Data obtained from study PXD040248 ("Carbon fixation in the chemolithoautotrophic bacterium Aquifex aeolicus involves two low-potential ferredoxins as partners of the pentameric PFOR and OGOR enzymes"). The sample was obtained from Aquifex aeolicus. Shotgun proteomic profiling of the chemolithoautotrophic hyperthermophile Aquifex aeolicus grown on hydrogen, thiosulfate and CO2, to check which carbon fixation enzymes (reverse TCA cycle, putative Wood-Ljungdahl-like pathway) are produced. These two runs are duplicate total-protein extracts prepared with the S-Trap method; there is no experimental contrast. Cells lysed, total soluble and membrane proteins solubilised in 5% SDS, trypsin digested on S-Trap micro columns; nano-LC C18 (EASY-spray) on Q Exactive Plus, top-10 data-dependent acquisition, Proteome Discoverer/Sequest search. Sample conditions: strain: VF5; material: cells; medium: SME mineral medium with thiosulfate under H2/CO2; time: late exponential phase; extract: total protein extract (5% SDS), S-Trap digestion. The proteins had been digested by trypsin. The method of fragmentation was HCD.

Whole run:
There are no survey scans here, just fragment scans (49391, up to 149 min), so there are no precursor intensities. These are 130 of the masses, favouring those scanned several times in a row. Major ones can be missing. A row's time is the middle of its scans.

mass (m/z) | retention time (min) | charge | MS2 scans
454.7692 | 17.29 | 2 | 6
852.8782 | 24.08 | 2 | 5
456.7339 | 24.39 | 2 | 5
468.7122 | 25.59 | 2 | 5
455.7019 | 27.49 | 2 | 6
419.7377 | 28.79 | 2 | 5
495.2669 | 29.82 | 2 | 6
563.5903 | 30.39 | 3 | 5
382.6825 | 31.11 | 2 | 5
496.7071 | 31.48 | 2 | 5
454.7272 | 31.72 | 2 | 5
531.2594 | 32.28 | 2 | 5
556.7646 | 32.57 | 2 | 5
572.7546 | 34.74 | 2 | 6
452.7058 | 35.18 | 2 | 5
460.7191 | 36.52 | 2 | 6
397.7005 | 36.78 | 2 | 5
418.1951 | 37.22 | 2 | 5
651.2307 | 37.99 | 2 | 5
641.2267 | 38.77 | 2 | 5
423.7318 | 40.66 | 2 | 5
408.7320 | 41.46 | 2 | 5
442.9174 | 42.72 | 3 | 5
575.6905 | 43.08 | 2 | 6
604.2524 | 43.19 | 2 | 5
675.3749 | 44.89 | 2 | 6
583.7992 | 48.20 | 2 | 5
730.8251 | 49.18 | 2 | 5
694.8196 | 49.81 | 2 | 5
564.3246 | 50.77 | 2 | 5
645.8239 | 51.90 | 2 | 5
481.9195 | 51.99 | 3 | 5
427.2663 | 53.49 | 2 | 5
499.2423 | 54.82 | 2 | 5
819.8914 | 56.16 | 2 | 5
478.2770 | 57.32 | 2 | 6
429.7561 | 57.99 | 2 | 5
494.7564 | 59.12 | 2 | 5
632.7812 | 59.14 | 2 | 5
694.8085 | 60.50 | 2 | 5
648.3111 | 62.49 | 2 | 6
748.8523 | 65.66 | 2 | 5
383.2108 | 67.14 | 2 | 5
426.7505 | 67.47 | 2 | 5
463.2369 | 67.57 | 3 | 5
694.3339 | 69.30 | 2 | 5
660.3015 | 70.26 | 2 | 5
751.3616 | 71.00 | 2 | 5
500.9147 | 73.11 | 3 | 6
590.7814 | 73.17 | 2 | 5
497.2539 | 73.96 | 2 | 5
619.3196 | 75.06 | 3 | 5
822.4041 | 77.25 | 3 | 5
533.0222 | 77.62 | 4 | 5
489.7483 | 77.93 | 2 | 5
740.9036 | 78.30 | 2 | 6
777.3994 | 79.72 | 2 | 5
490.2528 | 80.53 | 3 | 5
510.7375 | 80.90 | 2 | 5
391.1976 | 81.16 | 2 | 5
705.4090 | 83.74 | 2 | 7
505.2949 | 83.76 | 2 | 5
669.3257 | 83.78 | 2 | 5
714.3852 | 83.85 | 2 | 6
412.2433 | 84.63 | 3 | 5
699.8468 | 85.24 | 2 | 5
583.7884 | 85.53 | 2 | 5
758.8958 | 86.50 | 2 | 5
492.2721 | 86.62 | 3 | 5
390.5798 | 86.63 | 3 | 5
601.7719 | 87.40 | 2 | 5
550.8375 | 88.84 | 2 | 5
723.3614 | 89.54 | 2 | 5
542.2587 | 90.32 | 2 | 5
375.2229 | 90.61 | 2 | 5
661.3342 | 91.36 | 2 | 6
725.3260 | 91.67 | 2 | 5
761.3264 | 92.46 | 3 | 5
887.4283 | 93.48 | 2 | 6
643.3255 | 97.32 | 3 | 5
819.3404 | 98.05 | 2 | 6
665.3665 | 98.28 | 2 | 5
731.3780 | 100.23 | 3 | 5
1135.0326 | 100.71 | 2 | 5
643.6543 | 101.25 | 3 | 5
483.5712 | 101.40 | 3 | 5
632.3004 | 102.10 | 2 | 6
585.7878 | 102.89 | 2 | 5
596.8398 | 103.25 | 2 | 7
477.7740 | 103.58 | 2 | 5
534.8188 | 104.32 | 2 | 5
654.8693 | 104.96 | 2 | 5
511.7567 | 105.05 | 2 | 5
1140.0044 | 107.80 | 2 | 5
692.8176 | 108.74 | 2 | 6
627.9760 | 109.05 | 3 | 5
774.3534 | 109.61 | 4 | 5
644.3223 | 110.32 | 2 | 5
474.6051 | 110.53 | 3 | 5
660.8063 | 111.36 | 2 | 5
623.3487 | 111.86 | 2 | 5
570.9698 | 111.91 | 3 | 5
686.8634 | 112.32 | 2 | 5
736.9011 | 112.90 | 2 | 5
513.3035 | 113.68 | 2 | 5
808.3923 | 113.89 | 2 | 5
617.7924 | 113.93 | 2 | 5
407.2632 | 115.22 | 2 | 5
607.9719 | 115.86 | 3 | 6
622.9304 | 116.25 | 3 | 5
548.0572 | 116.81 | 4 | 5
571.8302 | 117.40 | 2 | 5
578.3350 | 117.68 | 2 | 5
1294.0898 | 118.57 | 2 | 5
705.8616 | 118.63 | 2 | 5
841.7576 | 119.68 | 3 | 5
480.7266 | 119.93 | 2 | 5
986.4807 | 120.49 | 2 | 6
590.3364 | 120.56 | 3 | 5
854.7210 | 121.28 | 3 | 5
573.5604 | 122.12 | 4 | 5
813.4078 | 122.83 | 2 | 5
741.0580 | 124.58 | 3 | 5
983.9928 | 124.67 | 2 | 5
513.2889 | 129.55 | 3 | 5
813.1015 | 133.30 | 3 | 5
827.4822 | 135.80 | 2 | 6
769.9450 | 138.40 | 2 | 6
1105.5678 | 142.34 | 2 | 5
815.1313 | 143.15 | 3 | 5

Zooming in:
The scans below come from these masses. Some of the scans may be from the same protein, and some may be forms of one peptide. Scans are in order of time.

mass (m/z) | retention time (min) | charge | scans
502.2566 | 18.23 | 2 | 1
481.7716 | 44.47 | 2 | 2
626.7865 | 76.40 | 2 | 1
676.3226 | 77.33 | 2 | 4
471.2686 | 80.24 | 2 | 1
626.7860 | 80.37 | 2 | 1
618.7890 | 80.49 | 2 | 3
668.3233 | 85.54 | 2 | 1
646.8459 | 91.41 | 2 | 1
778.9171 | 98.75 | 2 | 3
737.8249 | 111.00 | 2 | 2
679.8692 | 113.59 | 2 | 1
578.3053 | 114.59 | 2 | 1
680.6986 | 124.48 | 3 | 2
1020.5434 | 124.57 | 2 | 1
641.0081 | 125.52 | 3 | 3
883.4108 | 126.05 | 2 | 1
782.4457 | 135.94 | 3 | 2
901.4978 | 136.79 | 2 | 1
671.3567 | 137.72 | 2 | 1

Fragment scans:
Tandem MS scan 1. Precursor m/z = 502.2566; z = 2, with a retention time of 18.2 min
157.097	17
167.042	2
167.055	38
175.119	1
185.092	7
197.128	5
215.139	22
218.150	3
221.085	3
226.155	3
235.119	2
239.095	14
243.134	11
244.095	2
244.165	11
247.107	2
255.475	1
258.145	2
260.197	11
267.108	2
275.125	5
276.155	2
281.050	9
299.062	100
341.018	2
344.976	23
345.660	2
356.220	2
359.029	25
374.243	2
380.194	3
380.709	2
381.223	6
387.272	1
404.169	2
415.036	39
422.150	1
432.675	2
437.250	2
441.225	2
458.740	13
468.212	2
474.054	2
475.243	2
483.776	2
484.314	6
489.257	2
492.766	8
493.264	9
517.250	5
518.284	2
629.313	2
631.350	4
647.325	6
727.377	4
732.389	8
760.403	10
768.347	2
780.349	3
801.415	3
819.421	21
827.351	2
Call: SPSTQENLK
Match confidence: secure, 99%
Peak identities: {"157.097": "a2", "185.092": "b2", "260.197": "y2", "374.243": "y3", "458.740": "y8(2+)", "732.389": "y6", "801.415": "y7-H2O", "819.421": "y7"}
Likely interfering peptide: EILEHHPK, 2+, precursor 501.77. Ions: b2 243.134, y2 244.165, b3 356.220, y3 381.223, y4 518.284, y5 647.325

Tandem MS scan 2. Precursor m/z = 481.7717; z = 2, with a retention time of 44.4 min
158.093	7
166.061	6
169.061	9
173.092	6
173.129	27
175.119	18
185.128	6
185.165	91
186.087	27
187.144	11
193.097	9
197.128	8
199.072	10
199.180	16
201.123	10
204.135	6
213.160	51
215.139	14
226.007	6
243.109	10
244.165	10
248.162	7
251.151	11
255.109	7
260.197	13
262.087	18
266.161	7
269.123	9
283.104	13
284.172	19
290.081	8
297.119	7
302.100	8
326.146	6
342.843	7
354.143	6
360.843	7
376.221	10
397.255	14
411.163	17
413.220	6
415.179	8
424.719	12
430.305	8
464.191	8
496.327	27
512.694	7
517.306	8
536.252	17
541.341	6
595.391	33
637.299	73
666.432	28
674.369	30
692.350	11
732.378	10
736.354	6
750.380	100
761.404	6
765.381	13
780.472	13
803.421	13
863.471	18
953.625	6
Call: VLITC(cam)GATK
Match confidence: secure, 99%
Peak identities: {"185.165": "a2", "213.160": "b2", "248.162": "y2", "376.221": "y4", "536.252": "y5", "637.299": "y6", "732.378": "y7-H2O", "750.380": "y7", "863.471": "y8"}

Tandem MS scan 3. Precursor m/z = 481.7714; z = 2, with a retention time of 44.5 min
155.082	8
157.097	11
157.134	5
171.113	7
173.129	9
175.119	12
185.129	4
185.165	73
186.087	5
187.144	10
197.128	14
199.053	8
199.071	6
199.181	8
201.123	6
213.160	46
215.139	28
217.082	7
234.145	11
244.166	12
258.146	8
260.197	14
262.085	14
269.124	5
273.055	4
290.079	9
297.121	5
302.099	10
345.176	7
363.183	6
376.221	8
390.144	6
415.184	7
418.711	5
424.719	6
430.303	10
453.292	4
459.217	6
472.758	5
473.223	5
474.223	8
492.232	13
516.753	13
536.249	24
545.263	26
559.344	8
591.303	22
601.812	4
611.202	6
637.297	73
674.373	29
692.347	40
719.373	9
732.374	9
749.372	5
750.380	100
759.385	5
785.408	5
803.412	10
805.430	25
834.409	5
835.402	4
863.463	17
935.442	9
The same precursor as scan 2 and at about the same time. The peaks in common include that scan's b2, y4, y5, y6, y7 and y8.
Call: VLITC(cam)GATK
Match confidence: secure, 99%
Peak identities: {"185.165": "a2", "213.160": "b2", "376.221": "y4", "390.144": "TC(cam)GA internal", "536.249": "y5", "637.297": "y6", "732.374": "y7-H2O", "750.380": "y7", "863.463": "y8"}

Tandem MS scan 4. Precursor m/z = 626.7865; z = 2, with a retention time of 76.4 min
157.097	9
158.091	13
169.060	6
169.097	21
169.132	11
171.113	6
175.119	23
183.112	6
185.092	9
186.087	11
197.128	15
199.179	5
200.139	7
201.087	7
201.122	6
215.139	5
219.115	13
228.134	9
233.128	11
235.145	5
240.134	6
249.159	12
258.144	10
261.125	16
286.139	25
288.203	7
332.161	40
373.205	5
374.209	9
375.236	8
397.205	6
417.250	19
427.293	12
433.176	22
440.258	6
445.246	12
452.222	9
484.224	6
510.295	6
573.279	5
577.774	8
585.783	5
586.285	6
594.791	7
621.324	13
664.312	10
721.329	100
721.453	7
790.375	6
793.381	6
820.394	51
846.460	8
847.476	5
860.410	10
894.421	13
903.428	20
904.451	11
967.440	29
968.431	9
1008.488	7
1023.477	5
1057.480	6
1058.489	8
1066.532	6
Call: DGIM(ox)VGC(cam)ETVR
Match confidence: secure, 99%
Peak identities: {"158.091": "y1-NH3", "175.119": "y1", "258.144": "a3", "286.139": "b3", "375.236": "y3", "433.176": "b4", "452.222": "y8-CH4SO(2+)", "484.224": "y8(2+)", "594.791": "precursor-CH4SO(2+)", "664.312": "y5", "721.329": "y6", "820.394": "y7", "967.440": "y8"}

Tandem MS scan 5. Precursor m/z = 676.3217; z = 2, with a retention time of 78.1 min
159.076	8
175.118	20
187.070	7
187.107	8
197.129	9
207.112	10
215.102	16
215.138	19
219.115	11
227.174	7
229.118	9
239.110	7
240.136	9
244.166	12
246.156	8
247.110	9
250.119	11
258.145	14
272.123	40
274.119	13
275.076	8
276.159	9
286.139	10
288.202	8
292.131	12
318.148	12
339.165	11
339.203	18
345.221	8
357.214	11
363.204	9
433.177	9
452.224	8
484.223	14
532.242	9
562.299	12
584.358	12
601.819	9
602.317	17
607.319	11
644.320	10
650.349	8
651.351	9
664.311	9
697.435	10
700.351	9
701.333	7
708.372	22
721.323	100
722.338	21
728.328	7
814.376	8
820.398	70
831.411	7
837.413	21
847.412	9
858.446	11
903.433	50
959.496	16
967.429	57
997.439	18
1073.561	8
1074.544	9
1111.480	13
Relative to scan 4, the neutral mass is about 99.07 Da heavier. Recurring here: scan 4's y1, y5, y6, y7, y8 and y8(2+). Shifted by that mass: scan 4's b4 to 532.242 (b5 here).
Call: VDGIM(ox)VGC(cam)ETVR
Match confidence: secure, 99%
Peak identities: {"175.118": "y1", "187.107": "a2", "215.102": "b2", "272.123": "b3", "286.139": "DGI internal", "318.148": "GIM(ox) internal", "433.177": "DGIM(ox) internal", "484.223": "y8(2+)", "532.242": "b5", "644.320": "precursor-CH4SO(2+)", "664.311": "y5", "721.323": "y6", "820.398": "y7", "903.433": "y8-CH4SO", "967.429": "y8"}

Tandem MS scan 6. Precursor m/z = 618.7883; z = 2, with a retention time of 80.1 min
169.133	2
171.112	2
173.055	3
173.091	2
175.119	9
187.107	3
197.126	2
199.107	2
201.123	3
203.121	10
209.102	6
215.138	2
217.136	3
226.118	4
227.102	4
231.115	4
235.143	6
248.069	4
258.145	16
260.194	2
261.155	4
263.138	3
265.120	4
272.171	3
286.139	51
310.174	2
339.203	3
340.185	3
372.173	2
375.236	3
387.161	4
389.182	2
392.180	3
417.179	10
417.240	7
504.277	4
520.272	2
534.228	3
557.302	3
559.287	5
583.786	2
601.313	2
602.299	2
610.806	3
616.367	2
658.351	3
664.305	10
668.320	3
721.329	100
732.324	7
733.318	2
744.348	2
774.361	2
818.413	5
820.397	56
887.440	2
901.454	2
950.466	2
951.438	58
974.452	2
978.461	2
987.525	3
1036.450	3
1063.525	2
Relative to scan 4, the neutral mass is about 16.00 Da lighter. Shared peaks include that scan's b3, y1, y3, y5, y6 and y7. Moved by the same mass: that scan's b4 to 417.179, y8 to 951.438.
Call: DGIMVGC(cam)ETVR
Match confidence: secure, 99%
Peak identities: {"171.112": "GI internal", "173.055": "b2", "175.119": "y1", "201.123": "TV internal", "203.121": "MV-CO internal", "231.115": "MV internal", "258.145": "a3", "286.139": "b3", "375.236": "y3", "389.182": "a4", "417.179": "b4", "504.277": "y4", "664.305": "y5", "721.329": "y6", "820.397": "y7", "951.438": "y8"}

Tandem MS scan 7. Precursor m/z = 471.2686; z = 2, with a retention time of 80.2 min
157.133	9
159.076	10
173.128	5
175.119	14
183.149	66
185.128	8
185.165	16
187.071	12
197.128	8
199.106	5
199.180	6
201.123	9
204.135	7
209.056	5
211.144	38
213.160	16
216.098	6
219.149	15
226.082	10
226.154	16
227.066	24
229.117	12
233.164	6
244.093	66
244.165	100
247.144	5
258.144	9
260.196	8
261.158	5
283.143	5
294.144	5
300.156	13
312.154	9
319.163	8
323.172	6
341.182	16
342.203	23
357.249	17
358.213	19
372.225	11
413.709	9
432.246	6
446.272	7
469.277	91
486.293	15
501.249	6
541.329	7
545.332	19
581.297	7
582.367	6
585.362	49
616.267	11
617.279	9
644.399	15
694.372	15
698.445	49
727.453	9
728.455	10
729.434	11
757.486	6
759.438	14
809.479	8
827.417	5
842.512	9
Call: DQIVELPK
Match confidence: secure, 99%
Peak identities: {"216.098": "a2", "226.082": "b2-H2O", "226.154": "y2-H2O", "227.066": "b2-NH3", "244.093": "b2", "244.165": "y2", "342.203": "IVE internal", "357.249": "y3", "486.293": "y4", "585.362": "y5", "698.445": "y6", "809.479": "y7-NH3"}

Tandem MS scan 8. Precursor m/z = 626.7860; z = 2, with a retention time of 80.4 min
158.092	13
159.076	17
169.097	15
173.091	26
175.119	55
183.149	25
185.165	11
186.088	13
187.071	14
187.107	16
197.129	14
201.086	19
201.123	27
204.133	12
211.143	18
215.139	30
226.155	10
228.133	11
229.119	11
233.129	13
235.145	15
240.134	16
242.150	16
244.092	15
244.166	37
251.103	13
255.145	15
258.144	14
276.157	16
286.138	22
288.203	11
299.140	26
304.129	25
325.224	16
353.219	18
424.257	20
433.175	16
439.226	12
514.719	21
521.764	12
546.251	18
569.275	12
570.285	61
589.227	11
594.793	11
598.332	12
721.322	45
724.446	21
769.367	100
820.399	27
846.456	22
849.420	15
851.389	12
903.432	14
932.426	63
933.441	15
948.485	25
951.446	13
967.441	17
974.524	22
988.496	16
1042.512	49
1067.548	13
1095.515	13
Same precursor as scan 4, but 4 min later. Recurring here: that scan's b3, b4, y1, y6, y7 and y8.
Call: DGIM(ox)VGC(cam)ETVR
Match confidence: secure, 99%
Peak identities: {"158.092": "y1-NH3", "175.119": "y1", "258.144": "a3", "286.138": "b3", "433.175": "b4", "569.275": "y10(2+)", "721.322": "y6", "820.399": "y7", "903.432": "y8-CH4SO", "967.441": "y8"}

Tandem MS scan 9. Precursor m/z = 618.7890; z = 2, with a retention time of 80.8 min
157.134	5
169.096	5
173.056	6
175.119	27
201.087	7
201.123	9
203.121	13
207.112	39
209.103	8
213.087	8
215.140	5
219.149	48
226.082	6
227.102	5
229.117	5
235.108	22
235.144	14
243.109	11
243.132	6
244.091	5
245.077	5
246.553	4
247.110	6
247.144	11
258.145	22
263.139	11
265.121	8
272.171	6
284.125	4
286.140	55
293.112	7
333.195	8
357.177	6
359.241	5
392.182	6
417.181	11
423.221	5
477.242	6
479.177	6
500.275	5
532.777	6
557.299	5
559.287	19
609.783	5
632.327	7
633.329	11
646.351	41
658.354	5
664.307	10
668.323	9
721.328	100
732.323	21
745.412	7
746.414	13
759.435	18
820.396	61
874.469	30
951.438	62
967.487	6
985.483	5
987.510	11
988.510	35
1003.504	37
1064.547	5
The same precursor as scan 6. The peaks in common include that scan's b2, b3, b4, y1, y5, y6, y7 and y8.
Call: DGIMVGC(cam)ETVR
Match confidence: secure, 99%
Peak identities: {"173.056": "b2", "175.119": "y1", "258.145": "a3", "286.140": "b3", "417.181": "b4", "609.783": "precursor-H2O(2+)", "664.307": "y5", "721.328": "y6", "820.396": "y7", "951.438": "y8"}

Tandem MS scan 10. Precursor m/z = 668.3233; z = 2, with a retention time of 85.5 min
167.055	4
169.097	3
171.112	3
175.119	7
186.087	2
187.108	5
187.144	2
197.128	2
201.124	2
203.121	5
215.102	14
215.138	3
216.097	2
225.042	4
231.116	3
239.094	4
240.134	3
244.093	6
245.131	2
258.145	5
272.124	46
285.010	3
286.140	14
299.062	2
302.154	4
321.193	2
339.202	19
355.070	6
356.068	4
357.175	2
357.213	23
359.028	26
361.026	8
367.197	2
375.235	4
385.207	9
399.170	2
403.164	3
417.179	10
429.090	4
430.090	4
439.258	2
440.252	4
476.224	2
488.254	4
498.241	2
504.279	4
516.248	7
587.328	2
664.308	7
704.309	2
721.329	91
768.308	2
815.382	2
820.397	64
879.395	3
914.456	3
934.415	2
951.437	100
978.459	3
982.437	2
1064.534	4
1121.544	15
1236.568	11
Relative to scan 5, the neutral mass is about 16.00 Da lighter. Recurring here: that scan's b2, b3, y1, y5, y6 and y7. Moved by the same mass, divided by the ion's charge: that scan's b5 to 516.248, y8 to 951.437, y8(2+) to 476.224.
Call: VDGIMVGC(cam)ETVR
Match confidence: secure, 99%
Peak identities: {"171.112": "GI internal", "175.119": "y1", "187.108": "a2", "201.124": "TV internal", "203.121": "MV-CO internal", "215.102": "b2", "231.116": "MV internal", "245.131": "IM internal", "272.124": "b3", "286.140": "DGI internal", "302.154": "GIM internal", "357.213": "a4", "367.197": "b4-H2O", "375.235": "y3", "385.207": "b4", "417.179": "DGIM internal", "476.224": "y8(2+)", "488.254": "a5", "498.241": "b5-H2O", "504.279": "y4", "516.248": "b5", "664.308": "y5", "704.309": "y6-NH3", "721.329": "y6", "820.397": "y7", "934.415": "y8-NH3", "951.437": "y8", "1121.544": "y10", "1236.568": "y11"}

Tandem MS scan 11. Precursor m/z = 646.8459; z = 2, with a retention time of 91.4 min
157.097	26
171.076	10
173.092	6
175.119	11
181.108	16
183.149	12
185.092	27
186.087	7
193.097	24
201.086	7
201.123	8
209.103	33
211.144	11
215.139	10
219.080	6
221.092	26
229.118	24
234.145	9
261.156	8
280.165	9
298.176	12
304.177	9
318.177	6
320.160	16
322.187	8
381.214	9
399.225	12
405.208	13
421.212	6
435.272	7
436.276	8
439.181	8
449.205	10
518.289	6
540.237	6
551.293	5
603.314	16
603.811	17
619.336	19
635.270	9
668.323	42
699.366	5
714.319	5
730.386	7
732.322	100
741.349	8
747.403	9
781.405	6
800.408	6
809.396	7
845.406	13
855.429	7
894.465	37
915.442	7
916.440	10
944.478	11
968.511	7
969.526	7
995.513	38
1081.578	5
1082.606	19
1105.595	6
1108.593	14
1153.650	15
Call: SPLTFQTLSGNK
Match confidence: secure, 99%
Peak identities: {"157.097": "a2", "185.092": "b2", "261.156": "y2", "280.165": "b3-H2O", "298.176": "b3", "318.177": "y3", "381.214": "b4-H2O", "399.225": "b4", "405.208": "y4", "518.289": "y5", "619.336": "y6", "730.386": "y7-NH3", "747.403": "y7", "894.465": "y8", "995.513": "y9", "1108.593": "y10"}

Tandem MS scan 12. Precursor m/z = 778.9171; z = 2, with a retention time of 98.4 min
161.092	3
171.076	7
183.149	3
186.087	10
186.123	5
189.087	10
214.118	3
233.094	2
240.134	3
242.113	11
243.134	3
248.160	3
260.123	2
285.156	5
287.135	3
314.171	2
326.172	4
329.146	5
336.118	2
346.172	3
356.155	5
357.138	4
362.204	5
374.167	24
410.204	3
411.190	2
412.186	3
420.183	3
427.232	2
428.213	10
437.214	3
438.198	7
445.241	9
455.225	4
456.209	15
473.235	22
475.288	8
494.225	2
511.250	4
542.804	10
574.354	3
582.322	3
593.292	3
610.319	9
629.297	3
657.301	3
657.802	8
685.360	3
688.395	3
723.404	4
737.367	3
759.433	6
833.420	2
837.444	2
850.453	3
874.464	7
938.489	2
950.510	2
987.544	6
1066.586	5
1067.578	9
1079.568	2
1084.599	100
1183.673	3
Call: STANVPLDANVLNTK
Match confidence: secure, 99%
Peak identities: {"161.092": "a2", "171.076": "b2-H2O", "186.087": "AN internal", "186.123": "NV-CO internal", "189.087": "b2", "214.118": "NV internal", "242.113": "b3-H2O", "248.160": "y2", "260.123": "b3", "285.156": "ANV internal", "287.135": "TAN internal", "326.172": "PLD internal", "346.172": "a4", "356.155": "b4-H2O", "357.138": "b4-NH3", "362.204": "y3", "374.167": "b4", "445.241": "a5", "455.225": "b5-H2O", "456.209": "b5-NH3", "473.235": "b5", "475.288": "y4", "511.250": "PLDAN internal", "542.804": "y10(2+)", "574.354": "y5", "610.319": "PLDANV internal", "688.395": "y6", "759.433": "y7", "874.464": "y8", "987.544": "y9", "1066.586": "y10-H2O", "1067.578": "y10-NH3", "1084.599": "y10", "1183.673": "y11"}

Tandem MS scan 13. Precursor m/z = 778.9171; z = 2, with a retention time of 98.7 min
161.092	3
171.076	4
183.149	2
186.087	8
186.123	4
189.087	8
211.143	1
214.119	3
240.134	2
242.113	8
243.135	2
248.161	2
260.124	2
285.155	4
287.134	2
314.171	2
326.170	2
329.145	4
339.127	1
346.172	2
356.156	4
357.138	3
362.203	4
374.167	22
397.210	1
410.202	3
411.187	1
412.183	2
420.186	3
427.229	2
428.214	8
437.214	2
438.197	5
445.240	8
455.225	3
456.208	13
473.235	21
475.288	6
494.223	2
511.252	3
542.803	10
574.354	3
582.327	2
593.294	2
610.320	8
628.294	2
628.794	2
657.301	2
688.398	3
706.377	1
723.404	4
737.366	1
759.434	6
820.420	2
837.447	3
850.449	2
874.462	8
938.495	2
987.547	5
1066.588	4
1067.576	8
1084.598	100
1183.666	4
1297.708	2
The same precursor as scan 12 and at about the same time. The peaks in common include scan 12's y5, y6, y7, y8, y9, y10, y10(2+) and y11.
Call: STANVPLDANVLNTK
Match confidence: secure, 99%
Peak identities: {"161.092": "a2", "171.076": "b2-H2O", "183.149": "PL-CO internal", "186.087": "AN internal", "186.123": "NV-CO internal", "189.087": "b2", "211.143": "PL internal", "214.119": "NV internal", "242.113": "b3-H2O", "248.161": "y2", "260.124": "b3", "285.155": "ANV internal", "287.134": "TAN internal", "326.170": "PLD internal", "346.172": "a4", "356.156": "b4-H2O", "357.138": "b4-NH3", "362.203": "y3", "374.167": "b4", "397.210": "PLDA internal", "445.240": "a5", "455.225": "b5-H2O", "456.208": "b5-NH3", "473.235": "b5", "475.288": "y4", "511.252": "PLDAN internal", "542.803": "y10(2+)", "574.354": "y5", "610.320": "PLDANV internal", "688.398": "y6", "759.434": "y7", "874.462": "y8", "987.547": "y9", "1066.588": "y10-H2O", "1067.576": "y10-NH3", "1084.598": "y10", "1183.666": "y11", "1297.708": "y12"}

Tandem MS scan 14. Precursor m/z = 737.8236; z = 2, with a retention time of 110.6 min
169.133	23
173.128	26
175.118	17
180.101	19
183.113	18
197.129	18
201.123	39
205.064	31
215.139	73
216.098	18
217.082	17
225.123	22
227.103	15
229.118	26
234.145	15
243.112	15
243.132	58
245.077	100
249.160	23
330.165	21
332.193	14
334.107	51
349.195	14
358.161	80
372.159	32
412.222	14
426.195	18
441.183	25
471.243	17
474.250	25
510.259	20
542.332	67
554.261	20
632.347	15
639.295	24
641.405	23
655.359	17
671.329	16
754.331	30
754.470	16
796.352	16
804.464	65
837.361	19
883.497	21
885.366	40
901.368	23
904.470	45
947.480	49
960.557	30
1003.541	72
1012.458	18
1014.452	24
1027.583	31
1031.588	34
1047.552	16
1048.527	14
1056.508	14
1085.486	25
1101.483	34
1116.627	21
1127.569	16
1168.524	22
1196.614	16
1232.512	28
Call: ELMSLM(ox)DEEAYK
Match confidence: probable, 85%
Not ruled out: ELM(ox)SLMDEEAYK [outside chance, 10%]
These differ only in where the modification sits.
Peak identities for the first candidate: {"215.139": "a2", "225.123": "b2-H2O", "243.132": "b2", "510.259": "y4", "639.295": "y5", "754.331": "y6", "901.368": "y7", "1014.452": "y8", "1101.483": "y9", "1168.524": "y10-CH4SO", "1232.512": "y10"}

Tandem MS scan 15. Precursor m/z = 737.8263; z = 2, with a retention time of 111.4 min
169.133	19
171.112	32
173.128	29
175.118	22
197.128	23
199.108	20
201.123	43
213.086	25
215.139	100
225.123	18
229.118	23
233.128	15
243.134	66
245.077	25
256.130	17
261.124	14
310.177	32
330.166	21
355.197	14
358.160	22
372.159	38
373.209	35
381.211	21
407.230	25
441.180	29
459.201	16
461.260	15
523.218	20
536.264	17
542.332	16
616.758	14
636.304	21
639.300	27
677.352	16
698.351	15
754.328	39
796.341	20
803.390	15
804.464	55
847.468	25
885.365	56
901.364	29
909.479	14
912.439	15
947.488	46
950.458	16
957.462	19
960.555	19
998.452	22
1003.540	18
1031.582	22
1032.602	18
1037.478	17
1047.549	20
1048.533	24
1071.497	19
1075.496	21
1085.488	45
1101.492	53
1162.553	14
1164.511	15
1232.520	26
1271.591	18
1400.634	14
Same precursor as scan 14. A modification may sit on another residue here, which would move the fragments between the two sites. The peaks in common include scan 14's b2, y5, y6 and y10.
Call: ELM(ox)SLMDEEAYK
Match confidence: secure, 99%
Peak identities: {"215.139": "a2", "225.123": "b2-H2O", "243.134": "b2", "310.177": "y2", "372.159": "b3-H2O", "381.211": "y3", "616.758": "y10(2+)", "639.300": "y5", "754.328": "y6", "885.365": "y7", "998.452": "y8", "1085.488": "y9", "1232.520": "y10"}

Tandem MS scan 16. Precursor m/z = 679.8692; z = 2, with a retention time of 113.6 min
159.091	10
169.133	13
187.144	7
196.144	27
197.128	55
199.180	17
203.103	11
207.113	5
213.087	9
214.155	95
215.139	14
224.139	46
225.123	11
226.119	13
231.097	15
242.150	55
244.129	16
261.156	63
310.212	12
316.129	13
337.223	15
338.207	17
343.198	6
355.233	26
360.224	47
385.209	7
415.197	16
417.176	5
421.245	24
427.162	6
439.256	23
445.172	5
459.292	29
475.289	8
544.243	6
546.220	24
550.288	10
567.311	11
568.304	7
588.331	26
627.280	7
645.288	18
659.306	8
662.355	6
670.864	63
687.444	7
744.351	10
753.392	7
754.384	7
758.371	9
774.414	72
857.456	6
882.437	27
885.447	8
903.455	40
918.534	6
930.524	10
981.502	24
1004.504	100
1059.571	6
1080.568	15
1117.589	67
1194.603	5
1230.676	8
Call: QLITEWEVVNK
Match confidence: secure, 99%
Peak identities: {"159.091": "W immonium", "187.144": "IT-CO internal", "197.128": "IT-H2O internal", "203.103": "TE-CO internal", "213.087": "TE-H2O internal", "214.155": "a2", "215.139": "IT internal", "224.139": "b2-H2O", "225.123": "b2-NH3", "231.097": "TE internal", "242.150": "b2", "244.129": "y2-NH3", "261.156": "y2", "316.129": "EW internal", "337.223": "b3-H2O", "338.207": "b3-NH3", "343.198": "y3-NH3", "355.233": "b3", "360.224": "y3", "415.197": "WEV internal", "417.176": "TEW internal", "427.162": "EWE-H2O internal", "439.256": "b4-NH3", "445.172": "EWE internal", "459.292": "y4", "544.243": "EWEV internal", "546.220": "TEWE internal", "550.288": "y9-H2O(2+)", "567.311": "b5-H2O", "588.331": "y5", "670.864": "precursor-H2O(2+)", "753.392": "b6-H2O", "754.384": "b6-NH3", "774.414": "y6", "882.437": "b7-H2O", "885.447": "y7-H2O", "903.455": "y7", "981.502": "b8-H2O", "1004.504": "y8", "1080.568": "b9-H2O", "1117.589": "y9", "1230.676": "y10"}

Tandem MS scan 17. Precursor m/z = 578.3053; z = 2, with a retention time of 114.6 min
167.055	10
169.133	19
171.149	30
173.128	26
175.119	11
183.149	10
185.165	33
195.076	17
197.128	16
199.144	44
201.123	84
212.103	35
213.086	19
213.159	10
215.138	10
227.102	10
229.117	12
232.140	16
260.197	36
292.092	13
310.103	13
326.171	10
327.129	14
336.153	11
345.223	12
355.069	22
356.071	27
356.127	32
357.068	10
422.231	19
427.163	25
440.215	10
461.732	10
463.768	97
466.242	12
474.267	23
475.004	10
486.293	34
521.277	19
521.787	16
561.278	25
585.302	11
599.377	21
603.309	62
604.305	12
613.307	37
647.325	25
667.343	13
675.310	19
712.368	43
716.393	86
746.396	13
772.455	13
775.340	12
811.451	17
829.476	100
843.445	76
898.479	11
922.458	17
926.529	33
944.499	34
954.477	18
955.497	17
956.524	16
Call: NPDILEELGR
Match confidence: secure, 99%
Peak identities: {"175.119": "y1", "195.076": "b2-NH3", "212.103": "b2", "232.140": "y2", "310.103": "b3-NH3", "326.171": "PDI internal", "327.129": "b3", "345.223": "y3", "440.215": "b4", "474.267": "y4", "521.277": "y9(2+)", "585.302": "y5-H2O", "603.309": "y5", "716.393": "y6", "829.476": "y7", "944.499": "y8"}

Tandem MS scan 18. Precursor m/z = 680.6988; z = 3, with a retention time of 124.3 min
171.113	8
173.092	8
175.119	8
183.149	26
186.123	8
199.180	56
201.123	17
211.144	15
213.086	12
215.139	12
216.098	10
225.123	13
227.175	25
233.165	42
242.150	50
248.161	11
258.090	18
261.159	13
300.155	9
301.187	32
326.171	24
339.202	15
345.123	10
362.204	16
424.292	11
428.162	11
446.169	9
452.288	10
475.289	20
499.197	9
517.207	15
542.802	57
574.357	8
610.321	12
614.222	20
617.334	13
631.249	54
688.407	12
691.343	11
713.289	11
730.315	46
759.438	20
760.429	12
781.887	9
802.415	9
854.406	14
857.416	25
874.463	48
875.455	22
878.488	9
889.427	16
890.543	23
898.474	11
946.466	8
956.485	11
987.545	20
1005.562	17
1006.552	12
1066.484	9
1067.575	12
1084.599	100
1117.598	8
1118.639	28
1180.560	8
Compared with scan 12, the neutral mass is about 483.25 Da heavier. Recurring here: scan 12's y4, y5, y6, y7, y8, y9, y10 and y10(2+). Moved by the same mass: scan 12's b4 to 857.416 (b8 here), b5 to 956.485 (b9 here).
Call: IIPC(cam)STANVPLDANVLNTK
Match confidence: secure, 99%
Peak identities: {"173.092": "y3-NH3(2+)", "199.180": "a2", "227.175": "b2", "248.161": "y2", "300.155": "LDA internal", "326.171": "PLD internal", "345.123": "PC(cam)S internal", "362.204": "y3", "446.169": "PC(cam)ST internal", "475.289": "y4", "517.207": "PC(cam)STA internal", "542.802": "y10(2+)", "574.357": "y5", "610.321": "PLDANV internal", "631.249": "PC(cam)STAN internal", "688.407": "y6", "759.438": "y7", "857.416": "b8", "874.463": "y8", "956.485": "b9", "987.545": "y9", "1067.575": "y10-NH3", "1084.599": "y10"}

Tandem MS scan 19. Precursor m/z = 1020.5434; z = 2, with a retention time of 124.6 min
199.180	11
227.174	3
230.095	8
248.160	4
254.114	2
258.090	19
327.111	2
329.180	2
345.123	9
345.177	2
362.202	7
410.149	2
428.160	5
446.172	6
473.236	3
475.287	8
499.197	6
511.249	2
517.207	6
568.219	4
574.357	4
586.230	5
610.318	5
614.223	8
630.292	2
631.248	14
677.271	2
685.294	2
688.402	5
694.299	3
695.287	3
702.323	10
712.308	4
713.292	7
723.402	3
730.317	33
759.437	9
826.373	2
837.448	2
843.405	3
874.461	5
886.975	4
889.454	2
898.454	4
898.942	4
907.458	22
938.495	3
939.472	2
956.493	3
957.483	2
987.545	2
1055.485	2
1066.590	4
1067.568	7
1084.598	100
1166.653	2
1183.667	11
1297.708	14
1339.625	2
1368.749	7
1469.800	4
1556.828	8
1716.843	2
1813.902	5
Same neutral mass as scan 18, in a different charge state and at about the same time. The peaks in common include scan 18's y3, y4, y5, y6, y7, y8, y9 and y10.
Call: IIPC(cam)STANVPLDANVLNTK
Match confidence: secure, 99%
Peak identities: {"199.180": "a2", "227.174": "b2", "230.095": "PC(cam)-CO internal", "248.160": "y2", "258.090": "PC(cam) internal", "327.111": "PC(cam)S-H2O internal", "329.180": "LNT internal", "345.123": "PC(cam)S internal", "345.177": "y3-NH3", "362.202": "y3", "446.172": "PC(cam)ST internal", "475.287": "y4", "511.249": "PLDAN internal", "517.207": "PC(cam)STA internal", "574.357": "y5", "610.318": "PLDANV internal", "631.248": "PC(cam)STAN internal", "688.402": "y6", "759.437": "y7", "874.461": "y8", "898.454": "y17-H2O(2+)", "898.942": "y17-NH3(2+)", "907.458": "y17(2+)", "956.493": "b9", "987.545": "y9", "1066.590": "y10-H2O", "1067.568": "y10-NH3", "1084.598": "y10", "1166.653": "y11-NH3", "1183.667": "y11", "1297.708": "y12", "1368.749": "y13", "1469.800": "y14", "1556.828": "y15", "1716.843": "y16", "1813.902": "y17"}

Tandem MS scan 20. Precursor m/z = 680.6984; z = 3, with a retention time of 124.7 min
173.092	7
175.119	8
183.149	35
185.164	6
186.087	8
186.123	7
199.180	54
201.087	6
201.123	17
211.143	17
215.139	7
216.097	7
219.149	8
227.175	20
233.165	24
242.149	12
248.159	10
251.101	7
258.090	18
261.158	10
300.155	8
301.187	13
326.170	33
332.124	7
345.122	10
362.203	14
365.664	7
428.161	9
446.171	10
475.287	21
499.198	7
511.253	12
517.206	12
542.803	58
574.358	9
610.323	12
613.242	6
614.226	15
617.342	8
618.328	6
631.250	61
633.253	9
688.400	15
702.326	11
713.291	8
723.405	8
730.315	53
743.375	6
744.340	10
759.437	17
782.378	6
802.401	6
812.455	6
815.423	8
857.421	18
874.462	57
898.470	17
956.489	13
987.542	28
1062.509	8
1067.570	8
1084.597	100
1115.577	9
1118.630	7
Same neutral mass as scan 19, at another charge and at about the same time. Recurring here: scan 19's y3, y4, y5, y6, y7, y8, y9 and y10.
Call: IIPC(cam)STANVPLDANVLNTK
Match confidence: secure, 99%
Peak identities: {"173.092": "y3-NH3(2+)", "183.149": "IP-CO internal", "186.087": "AN internal", "199.180": "a2", "211.143": "IP internal", "216.097": "NT internal", "227.175": "b2", "248.159": "y2", "258.090": "PC(cam) internal", "300.155": "LDA internal", "326.170": "PLD internal", "345.122": "PC(cam)S internal", "362.203": "y3", "446.171": "PC(cam)ST internal", "475.287": "y4", "511.253": "PLDAN internal", "517.206": "PC(cam)STA internal", "542.803": "y10(2+)", "574.358": "y5", "610.323": "PLDANV internal", "631.250": "PC(cam)STAN internal", "688.400": "y6", "743.375": "b7", "759.437": "y7", "857.421": "b8", "874.462": "y8", "956.489": "b9", "987.542": "y9", "1067.570": "y10-NH3", "1084.597": "y10"}

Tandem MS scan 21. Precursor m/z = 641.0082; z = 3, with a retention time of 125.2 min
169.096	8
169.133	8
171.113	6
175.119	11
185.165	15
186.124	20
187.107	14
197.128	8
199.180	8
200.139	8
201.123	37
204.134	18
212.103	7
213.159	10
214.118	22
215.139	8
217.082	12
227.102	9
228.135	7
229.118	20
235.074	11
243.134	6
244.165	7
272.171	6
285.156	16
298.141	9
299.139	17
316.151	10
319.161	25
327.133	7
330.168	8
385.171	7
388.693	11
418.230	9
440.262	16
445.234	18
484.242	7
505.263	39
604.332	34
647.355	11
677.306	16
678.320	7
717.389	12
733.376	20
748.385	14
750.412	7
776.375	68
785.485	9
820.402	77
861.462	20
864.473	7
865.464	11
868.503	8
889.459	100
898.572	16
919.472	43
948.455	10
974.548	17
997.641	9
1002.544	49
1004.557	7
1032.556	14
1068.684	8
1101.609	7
Call: MERPYVIIVSEVSVDGK
Match confidence: secure, 99%
Peak identities: {"185.165": "VI-CO internal", "186.124": "y2-H2O", "187.107": "y2-NH3", "201.123": "EV-CO internal", "204.134": "y2", "213.159": "VI internal", "217.082": "SE internal", "229.118": "EV internal", "298.141": "VSE-H2O internal", "316.151": "VSE internal", "319.161": "y3", "388.693": "b6(2+)", "418.230": "y4", "445.234": "b7(2+)", "505.263": "y5", "604.332": "y6", "677.306": "b5", "733.376": "y7", "748.385": "a6", "776.375": "b6", "820.402": "y8", "861.462": "a7", "889.459": "b7", "919.472": "y9", "974.548": "a8", "1002.544": "b8", "1032.556": "y10", "1101.609": "b9"}

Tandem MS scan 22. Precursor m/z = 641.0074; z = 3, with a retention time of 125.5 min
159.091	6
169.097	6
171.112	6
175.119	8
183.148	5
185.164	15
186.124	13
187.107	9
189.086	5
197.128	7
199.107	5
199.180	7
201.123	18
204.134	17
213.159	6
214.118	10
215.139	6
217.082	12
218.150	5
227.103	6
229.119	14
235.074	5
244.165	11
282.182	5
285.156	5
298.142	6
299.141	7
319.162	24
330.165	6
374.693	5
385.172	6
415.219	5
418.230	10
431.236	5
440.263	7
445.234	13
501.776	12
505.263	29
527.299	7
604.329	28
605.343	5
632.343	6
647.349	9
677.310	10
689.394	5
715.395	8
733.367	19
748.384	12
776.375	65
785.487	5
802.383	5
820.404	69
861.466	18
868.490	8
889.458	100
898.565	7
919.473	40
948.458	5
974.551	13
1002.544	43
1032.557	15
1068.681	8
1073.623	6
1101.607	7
Same precursor as scan 21 and at about the same time. The peaks in common include that scan's y3, y4, y5, y6, y7, y8, y9 and y10.
Call: MERPYVIIVSEVSVDGK
Match confidence: secure, 99%
Peak identities: {"185.164": "VI-CO internal", "186.124": "y2-H2O", "187.107": "y2-NH3", "189.086": "SE-CO internal", "201.123": "EV-CO internal", "204.134": "y2", "213.159": "VI internal", "217.082": "SE internal", "229.119": "EV internal", "319.162": "y3", "415.219": "VSEV internal", "418.230": "y4", "445.234": "b7(2+)", "501.776": "b8(2+)", "505.263": "y5", "604.329": "y6", "677.310": "b5", "733.367": "y7", "748.384": "a6", "776.375": "b6", "820.404": "y8", "861.466": "a7", "889.458": "b7", "919.473": "y9", "974.551": "a8", "1002.544": "b8", "1032.557": "y10", "1073.623": "a9", "1101.607": "b9"}

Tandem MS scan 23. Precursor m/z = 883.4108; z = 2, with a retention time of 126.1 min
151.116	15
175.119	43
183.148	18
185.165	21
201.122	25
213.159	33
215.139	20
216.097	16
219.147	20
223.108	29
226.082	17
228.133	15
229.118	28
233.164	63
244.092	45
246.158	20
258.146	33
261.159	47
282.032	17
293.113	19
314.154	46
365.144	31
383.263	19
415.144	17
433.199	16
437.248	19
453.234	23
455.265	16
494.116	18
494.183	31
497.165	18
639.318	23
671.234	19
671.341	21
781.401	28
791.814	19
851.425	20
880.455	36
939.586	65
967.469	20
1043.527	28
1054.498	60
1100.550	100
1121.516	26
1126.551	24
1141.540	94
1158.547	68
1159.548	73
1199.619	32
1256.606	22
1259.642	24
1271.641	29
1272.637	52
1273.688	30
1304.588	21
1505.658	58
Call: FISNYSSGEMGFSLAR
Match confidence: probable, 95%
Peak identities: {"175.119": "y1", "233.164": "a2", "246.158": "y2", "261.159": "b2", "365.144": "SNY internal", "781.401": "y7", "967.469": "y9", "1054.498": "y10", "1141.540": "y11", "1304.588": "y12", "1505.658": "y14"}

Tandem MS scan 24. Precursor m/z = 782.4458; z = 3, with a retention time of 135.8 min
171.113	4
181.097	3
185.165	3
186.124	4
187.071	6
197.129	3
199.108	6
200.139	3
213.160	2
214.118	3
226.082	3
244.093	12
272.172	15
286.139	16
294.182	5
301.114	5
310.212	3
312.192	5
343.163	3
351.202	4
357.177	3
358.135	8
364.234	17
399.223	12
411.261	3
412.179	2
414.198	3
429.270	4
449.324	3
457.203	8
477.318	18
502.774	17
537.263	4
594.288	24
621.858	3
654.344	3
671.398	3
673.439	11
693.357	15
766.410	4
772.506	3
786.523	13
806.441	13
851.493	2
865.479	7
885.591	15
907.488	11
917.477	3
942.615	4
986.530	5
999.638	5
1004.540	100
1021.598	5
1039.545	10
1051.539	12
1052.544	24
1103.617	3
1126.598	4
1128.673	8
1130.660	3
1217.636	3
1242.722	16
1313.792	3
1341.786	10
Call: LIHLPVIVGGENVPTLVGGEGFK
Match confidence: secure, 99%
Peak identities: {"171.113": "PT-CO internal", "181.097": "PT-H2O internal", "185.165": "VI-CO internal", "186.124": "NV-CO internal", "187.071": "GE internal", "197.129": "PV internal", "199.108": "PT internal", "213.160": "VI internal", "214.118": "NV internal", "226.082": "EN-H2O internal", "244.093": "EN internal", "294.182": "y2", "301.114": "GEN internal", "310.212": "LPV internal", "312.192": "PTL internal", "343.163": "ENV internal", "351.202": "y3", "358.135": "GGEN internal", "364.234": "b3", "411.261": "VPTL internal", "449.324": "a4", "477.318": "b4", "502.774": "y10(2+)", "537.263": "y5", "594.288": "y6", "621.858": "b12(2+)", "671.398": "b13(2+)", "673.439": "b6", "693.357": "y7", "786.523": "b7", "806.441": "y8", "885.591": "b8", "907.488": "y9", "942.615": "b9", "986.530": "y10-H2O", "999.638": "b10", "1004.540": "y10", "1103.617": "y11", "1128.673": "b11", "1242.722": "b12", "1313.792": "a13", "1341.786": "b13"}

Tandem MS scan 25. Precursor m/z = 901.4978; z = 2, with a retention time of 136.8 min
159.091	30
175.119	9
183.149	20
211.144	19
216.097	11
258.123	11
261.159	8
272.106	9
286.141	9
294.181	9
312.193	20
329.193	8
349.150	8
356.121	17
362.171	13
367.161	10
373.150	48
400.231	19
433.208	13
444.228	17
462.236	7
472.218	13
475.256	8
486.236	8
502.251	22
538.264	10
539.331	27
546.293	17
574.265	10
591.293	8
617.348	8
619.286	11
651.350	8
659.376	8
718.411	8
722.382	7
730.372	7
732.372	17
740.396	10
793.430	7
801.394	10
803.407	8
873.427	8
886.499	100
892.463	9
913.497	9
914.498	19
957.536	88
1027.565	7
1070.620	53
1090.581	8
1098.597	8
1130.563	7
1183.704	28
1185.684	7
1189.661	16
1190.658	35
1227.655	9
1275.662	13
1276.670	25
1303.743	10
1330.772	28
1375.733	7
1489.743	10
Call: WADVFLIAPATANTIAK
Match confidence: secure, 99%
Peak identities: {"159.091": "W immonium", "216.097": "NT internal", "258.123": "b2", "261.159": "FL internal", "286.141": "ADV internal", "362.171": "DVF internal", "373.150": "b3", "433.208": "ADVF internal", "472.218": "b4", "475.256": "DVFL internal", "591.293": "a5", "619.286": "b5", "718.411": "y7", "732.372": "b6", "886.499": "y9", "957.536": "y10", "1070.620": "y11", "1183.704": "y12", "1330.772": "y13"}

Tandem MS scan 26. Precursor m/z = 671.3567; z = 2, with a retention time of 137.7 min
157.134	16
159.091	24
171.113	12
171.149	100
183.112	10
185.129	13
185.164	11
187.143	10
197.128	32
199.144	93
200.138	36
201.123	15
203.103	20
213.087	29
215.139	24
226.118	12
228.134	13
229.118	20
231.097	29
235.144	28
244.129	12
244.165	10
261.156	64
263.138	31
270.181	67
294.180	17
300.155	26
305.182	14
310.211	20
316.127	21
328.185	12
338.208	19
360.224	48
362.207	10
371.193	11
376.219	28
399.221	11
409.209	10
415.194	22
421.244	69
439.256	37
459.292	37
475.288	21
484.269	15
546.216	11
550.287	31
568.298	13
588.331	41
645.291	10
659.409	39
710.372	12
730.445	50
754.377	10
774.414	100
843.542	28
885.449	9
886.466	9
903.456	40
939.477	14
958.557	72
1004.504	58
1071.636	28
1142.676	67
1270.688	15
Compared with scan 16, the neutral mass is about 17.02 Da lighter. Shared peaks include that scan's y2, y3, y4, y5, y6, y7 and y8. Moved by the same mass: scan 16's b3 to 338.208.
Call: (pyro)-QLITEWEVVNK
Match confidence: secure, 99%
Peak identities: {"159.091": "W immonium", "197.128": "a2", "244.129": "y2-NH3", "261.156": "y2", "310.211": "a3", "328.185": "EVV internal", "338.208": "b3", "360.224": "y3", "415.194": "WEV internal", "421.244": "b4-H2O", "439.256": "b4", "459.292": "y4", "546.216": "TEWE internal", "550.287": "b5-H2O", "568.298": "b5", "588.331": "y5", "754.377": "b6", "774.414": "y6", "885.449": "y7-H2O", "903.456": "y7", "1004.504": "y8"}
Likely interfering peptide: VVALDLAALVAGTK, 2+, precursor 670.91. Ions: b2 199.144, b3 270.181, y3 305.182, y4 376.219, y5 475.288, y7 659.409, y8 730.445, y10 958.557, y11 1071.636, y12 1142.676

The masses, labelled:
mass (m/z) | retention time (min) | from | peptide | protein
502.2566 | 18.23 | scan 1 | SPSTQENLK | dfp
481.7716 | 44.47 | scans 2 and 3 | VLITC(cam)GATK | dfp
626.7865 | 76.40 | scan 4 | DGIM(ox)VGC(cam)ETVR | ribD2
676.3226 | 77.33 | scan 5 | VDGIM(ox)VGC(cam)ETVR | ribD2
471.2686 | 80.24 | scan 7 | DQIVELPK | dfp
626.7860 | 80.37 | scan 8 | DGIM(ox)VGC(cam)ETVR | ribD2
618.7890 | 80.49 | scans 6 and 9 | DGIMVGC(cam)ETVR | ribD2
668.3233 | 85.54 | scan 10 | VDGIMVGC(cam)ETVR | ribD2
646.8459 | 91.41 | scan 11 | SPLTFQTLSGNK | dfp
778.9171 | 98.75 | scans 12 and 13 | STANVPLDANVLNTK | ribD2
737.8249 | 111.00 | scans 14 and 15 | ELM(ox)SLMDEEAYK | ribD2
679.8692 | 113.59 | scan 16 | QLITEWEVVNK | ribD2
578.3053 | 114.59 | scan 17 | NPDILEELGR | dfp
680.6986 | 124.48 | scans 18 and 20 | IIPC(cam)STANVPLDANVLNTK | ribD2
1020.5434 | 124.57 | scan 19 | IIPC(cam)STANVPLDANVLNTK | ribD2
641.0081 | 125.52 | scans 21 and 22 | MERPYVIIVSEVSVDGK | ribD2
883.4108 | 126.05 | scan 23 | FISNYSSGEMGFSLAR | dfp
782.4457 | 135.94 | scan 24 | LIHLPVIVGGENVPTLVGGEGFK | ribD2
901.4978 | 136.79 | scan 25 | WADVFLIAPATANTIAK | dfp
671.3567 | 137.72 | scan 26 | (pyro)-QLITEWEVVNK | ribD2

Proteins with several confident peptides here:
- Scans 1, 2, 3, 7, 11, 17, 23 and 25: 7 peptides of Coenzyme A biosynthesis bifunctional protein CoaBC (dfp, O66997). These scans cover residues 43-54, 74-90, 124-132, 183-191, 199-214, 295-304 and 358-365 of its 388 residues.
- Scans 4, 5, 6, 8, 9, 10, 12, 13, 14, 15, 16, 18, 19, 20, 21, 22, 24 and 26: 8 peptides of 2,5-diamino-6-ribosylamino-4(3H)-pyrimidinone 5'-phosphate reductase (ribD2, O66747). These scans cover residues 1-17, 28-39, 48-59, 78-96, 171-193 and 212-222 of its 224 residues.